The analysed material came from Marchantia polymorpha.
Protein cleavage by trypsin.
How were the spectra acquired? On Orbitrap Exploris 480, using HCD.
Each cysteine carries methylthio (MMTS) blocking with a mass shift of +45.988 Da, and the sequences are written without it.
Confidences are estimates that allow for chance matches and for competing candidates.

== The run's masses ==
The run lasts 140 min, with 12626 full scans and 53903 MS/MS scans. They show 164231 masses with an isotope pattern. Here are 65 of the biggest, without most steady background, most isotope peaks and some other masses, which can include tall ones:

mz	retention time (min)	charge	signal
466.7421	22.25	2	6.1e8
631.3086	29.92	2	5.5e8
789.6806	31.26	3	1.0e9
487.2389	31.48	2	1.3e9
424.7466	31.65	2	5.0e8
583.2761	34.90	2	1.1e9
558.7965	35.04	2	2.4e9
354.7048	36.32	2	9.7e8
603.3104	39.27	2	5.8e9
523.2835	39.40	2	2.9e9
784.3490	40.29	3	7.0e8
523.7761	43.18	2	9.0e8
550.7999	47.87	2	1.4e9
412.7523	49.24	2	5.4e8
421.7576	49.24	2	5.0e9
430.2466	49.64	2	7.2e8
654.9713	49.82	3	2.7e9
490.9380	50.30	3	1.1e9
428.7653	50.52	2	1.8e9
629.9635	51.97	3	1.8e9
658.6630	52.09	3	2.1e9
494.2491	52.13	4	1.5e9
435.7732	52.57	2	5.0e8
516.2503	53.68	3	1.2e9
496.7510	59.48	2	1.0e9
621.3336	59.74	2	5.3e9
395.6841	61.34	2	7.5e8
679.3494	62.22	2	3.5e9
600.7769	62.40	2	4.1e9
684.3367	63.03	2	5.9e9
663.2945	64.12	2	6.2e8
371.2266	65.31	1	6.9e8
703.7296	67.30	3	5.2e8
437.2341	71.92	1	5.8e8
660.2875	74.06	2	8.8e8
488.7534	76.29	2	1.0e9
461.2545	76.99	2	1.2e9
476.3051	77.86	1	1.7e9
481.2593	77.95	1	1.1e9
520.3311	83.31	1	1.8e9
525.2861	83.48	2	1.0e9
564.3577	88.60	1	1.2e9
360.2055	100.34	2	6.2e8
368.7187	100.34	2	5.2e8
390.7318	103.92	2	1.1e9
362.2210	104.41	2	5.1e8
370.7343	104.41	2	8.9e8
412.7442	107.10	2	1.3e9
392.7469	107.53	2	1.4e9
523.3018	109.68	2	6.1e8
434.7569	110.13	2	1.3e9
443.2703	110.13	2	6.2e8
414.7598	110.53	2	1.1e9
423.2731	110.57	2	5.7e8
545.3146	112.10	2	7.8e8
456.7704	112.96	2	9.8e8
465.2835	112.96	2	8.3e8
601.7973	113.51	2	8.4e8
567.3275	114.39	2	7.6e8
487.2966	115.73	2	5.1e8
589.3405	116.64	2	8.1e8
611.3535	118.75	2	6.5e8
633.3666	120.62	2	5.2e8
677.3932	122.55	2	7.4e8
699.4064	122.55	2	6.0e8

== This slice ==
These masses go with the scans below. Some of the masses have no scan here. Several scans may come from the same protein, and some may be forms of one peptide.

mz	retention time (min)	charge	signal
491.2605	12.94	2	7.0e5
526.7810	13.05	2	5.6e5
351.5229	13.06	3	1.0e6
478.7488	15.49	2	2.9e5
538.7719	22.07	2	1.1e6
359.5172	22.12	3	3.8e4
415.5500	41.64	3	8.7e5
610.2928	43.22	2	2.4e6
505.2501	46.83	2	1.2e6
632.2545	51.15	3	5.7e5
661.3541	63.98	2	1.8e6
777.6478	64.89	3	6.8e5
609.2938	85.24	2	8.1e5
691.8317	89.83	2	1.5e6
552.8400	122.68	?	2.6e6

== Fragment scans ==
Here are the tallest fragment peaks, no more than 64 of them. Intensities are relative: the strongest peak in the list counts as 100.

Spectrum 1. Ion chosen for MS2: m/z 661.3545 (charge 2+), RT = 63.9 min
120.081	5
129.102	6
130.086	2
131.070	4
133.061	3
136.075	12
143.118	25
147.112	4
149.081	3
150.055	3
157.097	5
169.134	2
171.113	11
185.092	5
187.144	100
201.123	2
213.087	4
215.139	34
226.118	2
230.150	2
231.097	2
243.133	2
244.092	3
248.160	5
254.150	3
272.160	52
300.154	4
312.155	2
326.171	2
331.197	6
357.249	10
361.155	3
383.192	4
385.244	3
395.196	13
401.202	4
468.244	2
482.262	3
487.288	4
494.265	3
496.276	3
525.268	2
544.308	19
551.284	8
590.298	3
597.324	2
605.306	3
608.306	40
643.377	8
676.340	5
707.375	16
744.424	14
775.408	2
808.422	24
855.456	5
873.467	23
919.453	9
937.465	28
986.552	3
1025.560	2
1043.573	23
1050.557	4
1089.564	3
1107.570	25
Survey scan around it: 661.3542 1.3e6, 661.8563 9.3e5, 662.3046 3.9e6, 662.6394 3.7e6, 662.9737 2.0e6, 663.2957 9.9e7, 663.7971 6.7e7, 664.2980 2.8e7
Possible peptides:
1. TLGIETVGGVM[+15.9949]TK (0.99)
Source protein: Uncharacterized protein (AXG93_4324s1140, A0A176VZV9)
What each peak is: 187.144 a2, 272.160 b3, 608.306 y6, 215.139 b2, 937.465 y9, 143.118 LG-CO internal, 1107.570 y11, 808.422 y8, 1043.573 y11-CH4SO, 873.467 y9-CH4SO, 544.308 y6-CH4SO, 707.375 y7, 744.424 y8-CH4SO, 395.196 y3, 171.113 LG internal, 357.249 a4, 919.453 y9-H2O, 643.377 y7-CH4SO, 551.284 y5, 129.102 y1-H2O, 331.197 y3-CH4SO, 248.160 y2, 157.097 VG internal, 487.288 y5-CH4SO, 147.112 y1, 401.202 GIET internal, 1050.557 y10, 300.154 GIE internal, 213.087 ET-H2O internal, 385.244 b4, 1089.564 y11-H2O, 494.265 y4, 254.150 b3-H2O, 986.552 y10-CH4SO, 496.276 b5-H2O, 361.155 GGVM[+15.9949] internal, 590.298 y6-H2O, 231.097 ET internal, 130.086 y1-NH3, 243.133 IE internal, 597.324 b6-H2O, 201.123 TV internal, 230.150 y2-H2O

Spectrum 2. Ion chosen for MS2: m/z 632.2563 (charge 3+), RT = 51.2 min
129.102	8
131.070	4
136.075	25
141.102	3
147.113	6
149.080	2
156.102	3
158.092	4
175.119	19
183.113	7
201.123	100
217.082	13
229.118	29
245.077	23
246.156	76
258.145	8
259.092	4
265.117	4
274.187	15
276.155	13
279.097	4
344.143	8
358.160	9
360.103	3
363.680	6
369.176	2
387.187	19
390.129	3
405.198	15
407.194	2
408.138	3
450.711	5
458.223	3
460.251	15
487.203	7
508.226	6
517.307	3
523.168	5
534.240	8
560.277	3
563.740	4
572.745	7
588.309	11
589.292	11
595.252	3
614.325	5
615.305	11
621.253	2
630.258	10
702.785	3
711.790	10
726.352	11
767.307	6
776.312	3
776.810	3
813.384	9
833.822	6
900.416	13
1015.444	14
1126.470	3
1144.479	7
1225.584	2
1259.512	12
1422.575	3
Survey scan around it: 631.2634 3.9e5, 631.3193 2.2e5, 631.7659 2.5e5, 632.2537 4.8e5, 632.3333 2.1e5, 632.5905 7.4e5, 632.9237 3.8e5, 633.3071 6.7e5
Possible peptides:
1. DLDEYDEDSSHEGEVR (0.99)
Source protein: Phospholipid-transporting ATPase (Mp_4g23410, A0AAF6BCY8)
What each peak is: 201.123 a2, 229.118 b2, 136.075 immonium Y, 245.077 DE internal, 175.119 y1, 274.187 y2, 460.251 y4, 1015.444 y9, 900.416 y8, 217.082 DE-CO internal, 1259.512 y11, 726.352 y6, 589.292 y5, 630.258 y11++, 711.790 y12++, 358.160 LDE internal, 813.384 y7, 344.143 b3, 1144.479 y10, 572.745 y10++, 833.822 y14++, 363.680 y6++, 508.226 y9++, 767.307 y13-H2O++, 450.711 y8++, 523.168 DEYD internal, 158.092 y1-NH3, 563.740 y10-H2O++, 279.097 YD internal, 776.810 y13++ isotope, 408.138 DEY internal, 390.129 DEY-H2O internal, 702.785 y12-H2O++, 1422.575 y12, 776.312 y13++, 360.103 DED internal, 1126.470 y10-H2O, 407.194 y7++, 621.253 y11-H2O++

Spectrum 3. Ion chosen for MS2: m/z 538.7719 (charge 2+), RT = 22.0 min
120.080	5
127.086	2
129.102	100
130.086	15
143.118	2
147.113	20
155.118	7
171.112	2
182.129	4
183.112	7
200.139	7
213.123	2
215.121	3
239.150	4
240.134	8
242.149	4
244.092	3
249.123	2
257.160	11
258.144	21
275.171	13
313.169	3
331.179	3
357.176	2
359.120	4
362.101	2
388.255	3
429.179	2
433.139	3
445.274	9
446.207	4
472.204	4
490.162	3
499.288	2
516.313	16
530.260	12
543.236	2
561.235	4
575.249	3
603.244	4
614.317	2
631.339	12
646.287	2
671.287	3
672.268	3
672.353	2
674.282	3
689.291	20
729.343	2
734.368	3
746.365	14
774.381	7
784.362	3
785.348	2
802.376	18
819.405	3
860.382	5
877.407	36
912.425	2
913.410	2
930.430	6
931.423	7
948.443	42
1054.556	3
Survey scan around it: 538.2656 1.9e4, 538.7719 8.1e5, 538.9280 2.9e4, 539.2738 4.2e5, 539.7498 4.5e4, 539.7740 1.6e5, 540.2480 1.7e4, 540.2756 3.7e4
Possible peptides:
1. KAMDDAGLQK (0.99)
Source protein: Uncharacterized protein (AXG93_4324s1140, A0A176VZV9)
What each peak is: 129.102 y1-H2O, 948.443 y9, 877.407 y8, 258.144 y2-NH3, 689.291 b7, 147.113 y1, 802.376 b8, 516.313 y5, 130.086 y1-NH3, 746.365 y7, 275.171 y2, 530.260 prec-NH3++, 631.339 y6, 257.160 y2-H2O, 445.274 y4, 931.423 y9-NH3, 200.139 b2, 183.112 b2-NH3, 774.381 a8, 930.430 b9, 860.382 y8-NH3, 242.149 LQ internal, 182.129 b2-H2O, 561.235 b5, 359.120 DDAG internal, 446.207 b4, 313.169 b3-H2O, 244.092 DAG internal, 388.255 y3, 672.268 b7-NH3, 433.139 AMDD internal, 671.287 b7-H2O, 784.362 b8-H2O, 331.179 b3, 362.101 MDD internal, 357.176 DAGL internal, 913.410 b9-NH3, 499.288 y5-NH3, 171.112 GL internal, 614.317 y6-NH3, 785.348 b8-NH3, 729.343 y7-NH3, 429.179 b4-NH3, 912.425 b9-H2O, 143.118 GL-CO internal

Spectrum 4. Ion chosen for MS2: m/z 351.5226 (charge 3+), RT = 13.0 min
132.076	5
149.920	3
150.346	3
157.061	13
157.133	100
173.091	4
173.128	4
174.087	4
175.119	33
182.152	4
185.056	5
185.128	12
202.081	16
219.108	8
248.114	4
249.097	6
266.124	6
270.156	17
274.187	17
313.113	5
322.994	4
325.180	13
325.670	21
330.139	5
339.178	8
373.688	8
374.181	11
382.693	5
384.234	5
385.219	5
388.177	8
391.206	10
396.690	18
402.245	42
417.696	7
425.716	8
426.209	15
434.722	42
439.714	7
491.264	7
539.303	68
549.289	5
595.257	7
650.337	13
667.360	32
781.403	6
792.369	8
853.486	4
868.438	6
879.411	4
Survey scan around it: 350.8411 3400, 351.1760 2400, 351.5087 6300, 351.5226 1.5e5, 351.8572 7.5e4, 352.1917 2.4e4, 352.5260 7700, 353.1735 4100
Possible peptides:
1. ALSNQHQVR (0.99)
Source protein: Uncharacterized protein (AXG93_4324s1140, A0A176VZV9)
What each peak is: 157.133 a2, 539.303 y4, 434.722 y7++, 402.245 y3, 175.119 y1, 667.360 y5, 325.670 y5-NH3++, 270.156 y4++, 274.187 y2, 202.081 SN internal, 426.209 y7-NH3++, 650.337 y5-NH3, 185.128 b2, 391.206 y6++, 425.716 y7-H2O++, 491.264 y8++, 868.438 y7, 266.124 QH internal, 781.403 y6, 382.693 y6-NH3++, 330.139 SNQ internal, 385.219 y3-NH3, 384.234 y3-H2O, 174.087 SN-CO internal

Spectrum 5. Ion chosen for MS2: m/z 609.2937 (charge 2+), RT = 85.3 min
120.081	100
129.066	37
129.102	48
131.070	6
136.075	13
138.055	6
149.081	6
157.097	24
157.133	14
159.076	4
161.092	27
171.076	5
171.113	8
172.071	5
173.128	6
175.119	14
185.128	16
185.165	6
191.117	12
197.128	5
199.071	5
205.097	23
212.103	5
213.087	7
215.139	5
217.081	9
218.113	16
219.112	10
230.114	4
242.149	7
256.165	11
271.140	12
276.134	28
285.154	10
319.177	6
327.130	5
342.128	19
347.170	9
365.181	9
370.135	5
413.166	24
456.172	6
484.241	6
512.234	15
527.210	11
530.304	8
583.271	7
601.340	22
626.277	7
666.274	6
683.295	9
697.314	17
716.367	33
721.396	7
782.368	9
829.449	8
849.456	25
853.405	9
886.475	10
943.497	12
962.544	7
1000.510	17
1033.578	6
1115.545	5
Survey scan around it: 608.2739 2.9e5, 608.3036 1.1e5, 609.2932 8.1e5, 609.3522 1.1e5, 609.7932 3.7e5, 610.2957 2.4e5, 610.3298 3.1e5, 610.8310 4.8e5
Possible peptides:
1. GVNPDEAVAFGAA (0.99)
Source protein: Uncharacterized protein (AXG93_4324s1140, A0A176VZV9)
What each peak is: 120.081 immonium F, 129.102 a2, 276.134 AFG internal, 161.092 y2, 157.097 b2, 413.166 PDEA internal, 342.128 PDE internal, 218.113 y3, 512.234 PDEAV internal, 271.140 b3, 365.181 y4, 782.368 b8, 853.405 b9, 347.170 y4-H2O, 683.295 b7, 583.271 PDEAVA internal, 242.149 AVA internal, 666.274 b7-NH3, 456.172 NPDE internal, 327.130 NPD internal

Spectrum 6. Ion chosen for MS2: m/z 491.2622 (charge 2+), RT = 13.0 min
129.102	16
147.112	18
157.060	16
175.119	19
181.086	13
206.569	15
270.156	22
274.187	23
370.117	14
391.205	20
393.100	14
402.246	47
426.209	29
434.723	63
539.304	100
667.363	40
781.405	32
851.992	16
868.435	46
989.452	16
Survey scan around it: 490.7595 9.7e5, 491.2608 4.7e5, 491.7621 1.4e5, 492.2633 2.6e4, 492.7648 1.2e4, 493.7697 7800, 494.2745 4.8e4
Relative to scan 4, this peptide measures about 71.04 Da lighter. The peaks in common include that scan's y3, y4, y4++, y5, y6, y6++, y7 and y7++.
Possible peptides:
1. LSNQHQVR (0.99)
Source protein: Uncharacterized protein (AXG93_4324s1140, A0A176VZV9)
What each peak is: 539.304 y4, 434.723 y7++, 402.246 y3, 868.435 y7, 667.363 y5, 781.405 y6, 426.209 y7-NH3++, 274.187 y2, 270.156 y4++, 391.205 y6++, 175.119 y1

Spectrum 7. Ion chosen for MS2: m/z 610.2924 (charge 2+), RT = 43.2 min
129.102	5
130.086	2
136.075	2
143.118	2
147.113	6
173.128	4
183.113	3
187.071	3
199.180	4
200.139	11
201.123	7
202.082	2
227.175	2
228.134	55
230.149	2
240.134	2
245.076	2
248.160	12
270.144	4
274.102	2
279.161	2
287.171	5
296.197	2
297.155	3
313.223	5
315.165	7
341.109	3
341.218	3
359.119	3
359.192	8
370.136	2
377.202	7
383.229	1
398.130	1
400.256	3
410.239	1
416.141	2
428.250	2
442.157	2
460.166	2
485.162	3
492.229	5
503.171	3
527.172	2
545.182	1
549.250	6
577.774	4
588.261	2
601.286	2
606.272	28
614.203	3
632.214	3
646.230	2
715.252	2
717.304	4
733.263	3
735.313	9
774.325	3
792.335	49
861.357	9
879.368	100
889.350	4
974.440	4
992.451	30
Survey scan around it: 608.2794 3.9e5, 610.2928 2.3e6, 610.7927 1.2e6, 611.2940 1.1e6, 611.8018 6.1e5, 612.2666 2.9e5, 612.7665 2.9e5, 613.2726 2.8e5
Possible peptides:
1. GGILSGEGGDETK (0.99)
Source protein: Uncharacterized protein (AXG93_4324s1140, A0A176VZV9)
What each peak is: 879.368 y9, 228.134 b3, 792.335 y8, 992.451 y10, 606.272 y6, 248.160 y2, 200.139 a3, 861.357 y9-H2O, 735.313 y7, 359.192 y3-H2O, 201.123 LS internal, 377.202 y3, 147.113 y1, 549.250 y5, 129.102 y1-H2O, 313.223 a4, 492.229 y4, 974.440 y10-H2O, 173.128 LS-CO internal, 199.180 IL-CO internal, 717.304 y7-H2O, 341.218 b4, 359.119 EGGD internal, 774.325 y8-H2O, 400.256 a5, 187.071 GE internal, 183.113 LS-H2O internal, 130.086 y1-NH3, 588.261 y6-H2O, 230.149 y2-H2O, 428.250 b5, 274.102 SGE internal, 227.175 IL internal, 601.286 prec-H2O++, 245.076 DE internal, 410.239 b5-H2O

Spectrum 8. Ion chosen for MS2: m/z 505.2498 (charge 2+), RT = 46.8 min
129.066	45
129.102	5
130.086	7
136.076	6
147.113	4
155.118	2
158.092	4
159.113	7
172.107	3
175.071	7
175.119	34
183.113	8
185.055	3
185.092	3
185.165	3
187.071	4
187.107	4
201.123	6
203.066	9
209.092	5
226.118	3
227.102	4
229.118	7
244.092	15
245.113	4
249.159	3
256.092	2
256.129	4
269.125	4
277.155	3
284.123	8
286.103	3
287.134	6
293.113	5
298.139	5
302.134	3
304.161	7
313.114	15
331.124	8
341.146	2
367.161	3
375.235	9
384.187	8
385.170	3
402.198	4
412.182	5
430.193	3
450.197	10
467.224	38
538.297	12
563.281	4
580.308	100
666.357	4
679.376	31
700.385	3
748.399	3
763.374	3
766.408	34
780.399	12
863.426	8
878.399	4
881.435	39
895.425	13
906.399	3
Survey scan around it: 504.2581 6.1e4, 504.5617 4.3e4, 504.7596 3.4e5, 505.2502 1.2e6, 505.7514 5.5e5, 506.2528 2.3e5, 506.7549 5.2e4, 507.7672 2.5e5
Possible peptides:
1. GADSVIYER (0.99)
Source protein: Phospholipid-transporting ATPase (Mp_4g23410, A0AAF6BCY8)
What each peak is: 580.308 y4, 129.066 b2, 881.435 y7, 467.224 y3, 766.408 y6, 175.119 y1, 679.376 y5, 244.092 b3, 313.114 b4-H2O, 450.197 y3-NH3, 203.066 DS internal, 284.123 DSV-H2O internal, 331.124 b4, 863.426 y7-H2O, 159.113 SV-CO internal, 304.161 y2, 175.071 DS-CO internal, 136.076 immonium Y, 287.134 y2-NH3, 412.182 b5-H2O, 293.113 YE internal, 402.198 a5, 187.107 SV internal, 187.071 AD internal, 158.092 y1-NH3, 563.281 y4-NH3, 302.134 DSV internal, 249.159 IY-CO internal, 277.155 IY internal, 185.055 DS-H2O internal, 430.193 b5, 748.399 y6-H2O

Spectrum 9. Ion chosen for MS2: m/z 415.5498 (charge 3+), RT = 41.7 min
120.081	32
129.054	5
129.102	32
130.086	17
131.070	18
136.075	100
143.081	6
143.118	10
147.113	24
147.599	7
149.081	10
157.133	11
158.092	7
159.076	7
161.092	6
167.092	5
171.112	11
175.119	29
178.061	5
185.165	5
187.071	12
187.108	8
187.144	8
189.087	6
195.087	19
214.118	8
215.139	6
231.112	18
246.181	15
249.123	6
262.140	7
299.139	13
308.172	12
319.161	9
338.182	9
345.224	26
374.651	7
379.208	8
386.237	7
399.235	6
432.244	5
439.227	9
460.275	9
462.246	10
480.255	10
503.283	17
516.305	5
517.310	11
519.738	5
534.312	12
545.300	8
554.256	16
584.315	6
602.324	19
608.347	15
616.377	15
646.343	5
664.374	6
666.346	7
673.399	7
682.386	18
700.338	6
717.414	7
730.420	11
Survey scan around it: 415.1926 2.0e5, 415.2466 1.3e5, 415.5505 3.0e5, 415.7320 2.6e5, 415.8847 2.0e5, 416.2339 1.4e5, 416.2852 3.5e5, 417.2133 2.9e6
Possible peptides:
1. GHLATYGEAGLR (0.99)
Source protein: Phospholipid-transporting ATPase (Mp_4g23410, A0AAF6BCY8)
What each peak is: 136.075 immonium Y, 175.119 y1, 345.224 y3, 195.087 b2, 602.324 y6, 308.172 b3, 462.246 b5-H2O, 480.255 b5, 545.300 y5, 379.208 b4, 158.092 y1-NH3, 700.338 b7, 399.235 y4-NH3, 584.315 y6-H2O, 167.092 a2

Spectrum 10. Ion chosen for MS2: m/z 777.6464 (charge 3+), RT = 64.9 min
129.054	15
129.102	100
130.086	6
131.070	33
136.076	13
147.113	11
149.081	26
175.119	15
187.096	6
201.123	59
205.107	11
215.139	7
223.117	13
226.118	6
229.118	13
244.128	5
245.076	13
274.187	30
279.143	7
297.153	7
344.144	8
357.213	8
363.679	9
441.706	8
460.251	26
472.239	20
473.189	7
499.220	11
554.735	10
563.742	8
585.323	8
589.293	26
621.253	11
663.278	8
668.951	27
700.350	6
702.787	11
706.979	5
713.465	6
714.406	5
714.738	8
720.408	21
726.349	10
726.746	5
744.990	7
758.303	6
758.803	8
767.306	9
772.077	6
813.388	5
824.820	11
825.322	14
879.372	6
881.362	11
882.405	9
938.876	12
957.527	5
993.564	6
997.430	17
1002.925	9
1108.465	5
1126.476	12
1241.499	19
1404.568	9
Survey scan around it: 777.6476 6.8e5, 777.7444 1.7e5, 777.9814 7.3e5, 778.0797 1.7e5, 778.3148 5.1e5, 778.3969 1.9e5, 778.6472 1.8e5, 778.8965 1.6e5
Against scan 2, the neutral mass is about 436.17 Da heavier. The peaks in common include scan 2's b2, y1, y2, y4, y5, y6, y6++ and y7.
Possible peptides:
1. DIKDLDEYDEDS[+79.9663]SHEGEVR (0.90)
2. DIKDLDEYDEDSS[+79.9663]HEGEVR (0.05)
These differ only in where the modification sits.
Source protein: Phospholipid-transporting ATPase (Mp_4g23410, A0AAF6BCY8)
What each peak is for the first candidate: 201.123 a2, 274.187 y2, 460.251 y4, 589.293 y5, 472.239 b4, 1241.499 y11-H3PO4, 997.430 y9-H3PO4, 175.119 y1, 825.322 y14-H3PO4++ isotope, 136.076 immonium Y, 245.076 DE internal, 229.118 b2, 938.876 y16-H3PO4++, 1126.476 y10-H3PO4, 621.253 y11-H3PO4++, 499.220 y9-H3PO4++, 881.362 y15-H3PO4++, 824.820 y14-H3PO4++, 702.787 y12-H3PO4++, 726.349 y6, 1404.568 y12-H3PO4, 363.679 y6++, 767.306 y13-H3PO4++, 882.405 y8-H3PO4, 1002.925 y17-H3PO4++, 585.323 b5, 357.213 b3, 344.144 DLD internal, 563.742 y10-H3PO4++, 441.706 y8-H3PO4++, 744.990 prec-H3PO4+++, 473.189 DLDE internal, 700.350 b6, 244.128 KD internal, 813.388 y7

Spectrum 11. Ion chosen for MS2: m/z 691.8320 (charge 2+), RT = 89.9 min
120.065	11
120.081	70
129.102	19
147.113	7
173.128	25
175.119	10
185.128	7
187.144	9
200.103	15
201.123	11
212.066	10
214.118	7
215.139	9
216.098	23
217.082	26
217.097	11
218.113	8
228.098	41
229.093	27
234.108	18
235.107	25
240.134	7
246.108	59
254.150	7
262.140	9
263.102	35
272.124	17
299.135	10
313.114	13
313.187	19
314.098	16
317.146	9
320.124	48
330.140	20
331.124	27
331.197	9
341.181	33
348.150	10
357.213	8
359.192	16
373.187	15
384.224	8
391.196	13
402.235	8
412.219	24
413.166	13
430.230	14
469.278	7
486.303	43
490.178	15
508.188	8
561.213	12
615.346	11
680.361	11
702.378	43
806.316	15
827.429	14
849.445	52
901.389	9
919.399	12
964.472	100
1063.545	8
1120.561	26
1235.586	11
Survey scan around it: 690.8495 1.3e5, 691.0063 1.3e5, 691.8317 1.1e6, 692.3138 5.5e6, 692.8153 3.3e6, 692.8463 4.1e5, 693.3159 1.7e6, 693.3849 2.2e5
Possible peptides:
1. FDGVDFSEPLTR (0.99)
Source protein: Uncharacterized protein (AXG93_4324s1140, A0A176VZV9)
What each peak is: 964.472 y8, 120.081 immonium F, 849.445 y7, 320.124 b3, 486.303 y4, 702.378 y6, 263.102 b2, 1120.561 y10, 235.107 a2, 272.124 DGV internal, 1235.586 y11, 615.346 y5, 175.119 y1, 1063.545 y9, 469.278 y4-NH3

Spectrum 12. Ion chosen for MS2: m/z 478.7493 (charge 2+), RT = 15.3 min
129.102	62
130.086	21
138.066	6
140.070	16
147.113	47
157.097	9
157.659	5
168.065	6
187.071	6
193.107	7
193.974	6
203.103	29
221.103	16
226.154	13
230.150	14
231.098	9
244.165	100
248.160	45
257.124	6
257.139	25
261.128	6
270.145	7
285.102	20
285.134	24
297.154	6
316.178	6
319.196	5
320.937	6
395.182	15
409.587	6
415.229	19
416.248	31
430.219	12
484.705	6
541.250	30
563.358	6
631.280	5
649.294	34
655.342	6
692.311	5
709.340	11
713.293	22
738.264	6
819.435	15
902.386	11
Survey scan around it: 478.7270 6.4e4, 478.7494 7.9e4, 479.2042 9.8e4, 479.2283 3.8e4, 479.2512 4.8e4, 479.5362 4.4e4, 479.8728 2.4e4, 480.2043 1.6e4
Possible peptides:
1. HFQQPATK (0.99)
Source protein: Phospholipid-transporting ATPase (Mp_4g23410, A0AAF6BCY8)
What each peak is: 129.102 y1-H2O, 147.113 y1, 248.160 y2, 416.248 y4, 541.250 b4, 257.139 a2, 285.134 b2, 130.086 y1-NH3, 395.182 b3-H2O, 819.435 y7, 230.150 y2-H2O, 709.340 b6, 270.145 PAT internal, 655.342 y6-NH3, 297.154 QPA internal, 692.311 b6-NH3, 319.196 y3

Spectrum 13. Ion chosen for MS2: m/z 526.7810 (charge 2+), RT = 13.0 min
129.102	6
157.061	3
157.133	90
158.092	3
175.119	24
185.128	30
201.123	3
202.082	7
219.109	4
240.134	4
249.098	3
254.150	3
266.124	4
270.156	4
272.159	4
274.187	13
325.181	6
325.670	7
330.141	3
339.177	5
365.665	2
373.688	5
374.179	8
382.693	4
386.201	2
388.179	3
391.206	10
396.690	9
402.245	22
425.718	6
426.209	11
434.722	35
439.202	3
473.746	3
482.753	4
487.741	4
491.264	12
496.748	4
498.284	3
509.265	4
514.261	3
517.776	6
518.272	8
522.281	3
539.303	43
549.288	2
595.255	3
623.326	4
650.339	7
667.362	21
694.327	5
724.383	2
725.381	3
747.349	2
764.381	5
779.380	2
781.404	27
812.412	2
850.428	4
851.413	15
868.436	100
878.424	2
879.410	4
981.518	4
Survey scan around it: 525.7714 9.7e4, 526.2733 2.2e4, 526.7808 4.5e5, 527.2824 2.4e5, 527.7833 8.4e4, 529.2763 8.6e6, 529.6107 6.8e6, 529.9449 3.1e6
Same neutral mass as scan 4, at another charge and at about the same time. Recurring here: scan 4's y4, y4++, y5, y6, y6++, y7, y7++ and y8++.
Possible peptides:
1. ALSNQHQVR (0.99)
Source protein: Uncharacterized protein (AXG93_4324s1140, A0A176VZV9)
What each peak is: 868.436 y7, 157.133 a2, 539.303 y4, 434.722 y7++, 185.128 b2, 781.404 y6, 175.119 y1, 402.245 y3, 667.362 y5, 851.413 y7-NH3, 274.187 y2, 491.264 y8++, 426.209 y7-NH3++, 391.206 y6++, 518.272 prec-NH3++, 325.670 y5-NH3++, 650.339 y5-NH3, 202.082 SN internal, 425.718 y7-H2O++, 517.776 prec-H2O++, 764.381 y6-NH3, 272.159 b3, 270.156 y4++, 850.428 y7-H2O, 382.693 y6-NH3++, 266.124 QH internal, 482.753 y8-NH3++, 981.518 y8, 330.141 SNQ internal, 201.123 LS internal, 158.092 y1-NH3, 522.281 y4-NH3, 254.150 b3-H2O, 514.261 b5, 779.380 b7, 386.201 b4

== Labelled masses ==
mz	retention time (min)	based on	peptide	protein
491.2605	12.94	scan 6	LSNQHQVR	Uncharacterized protein (A0A176VZV9)
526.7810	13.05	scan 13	ALSNQHQVR	Uncharacterized protein (A0A176VZV9)
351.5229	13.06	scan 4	ALSNQHQVR	Uncharacterized protein (A0A176VZV9)
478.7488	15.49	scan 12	HFQQPATK	Phospholipid-transporting ATPase (A0AAF6BCY8)
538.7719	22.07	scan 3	KAMDDAGLQK	Uncharacterized protein (A0A176VZV9)
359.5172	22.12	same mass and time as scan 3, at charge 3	KAMDDAGLQK	Uncharacterized protein (A0A176VZV9)
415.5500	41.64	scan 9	GHLATYGEAGLR	Phospholipid-transporting ATPase (A0AAF6BCY8)
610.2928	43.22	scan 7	GGILSGEGGDETK	Uncharacterized protein (A0A176VZV9)
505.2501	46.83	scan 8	GADSVIYER	Phospholipid-transporting ATPase (A0AAF6BCY8)
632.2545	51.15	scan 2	DLDEYDEDSSHEGEVR	Phospholipid-transporting ATPase (A0AAF6BCY8)
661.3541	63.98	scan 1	TLGIETVGGVM[+15.9949]TK	Uncharacterized protein (A0A176VZV9)
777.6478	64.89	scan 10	DIKDLDEYDEDS[+79.9663]SHEGEVR (site uncertain)	Phospholipid-transporting ATPase (A0AAF6BCY8)
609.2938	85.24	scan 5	GVNPDEAVAFGAA	Uncharacterized protein (A0A176VZV9)
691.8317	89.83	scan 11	FDGVDFSEPLTR	Uncharacterized protein (A0A176VZV9)
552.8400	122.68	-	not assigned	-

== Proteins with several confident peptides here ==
- Scans 1, 3, 4, 5, 6, 7, 11 and 13: 7 peptides of Uncharacterized protein (AXG93_4324s1140, A0A176VZV9). These scans cover residues 299-307, 314-325, 345-354, 388-400, 403-415 and 426-438 of its 659 residues.
- Scans 2, 8, 9, 10 and 12: 5 peptides of Phospholipid-transporting ATPase (Mp_4g23410, A0AAF6BCY8). These scans cover residues 55-62, 470-488, 626-634 and 648-659 of its 1231 residues.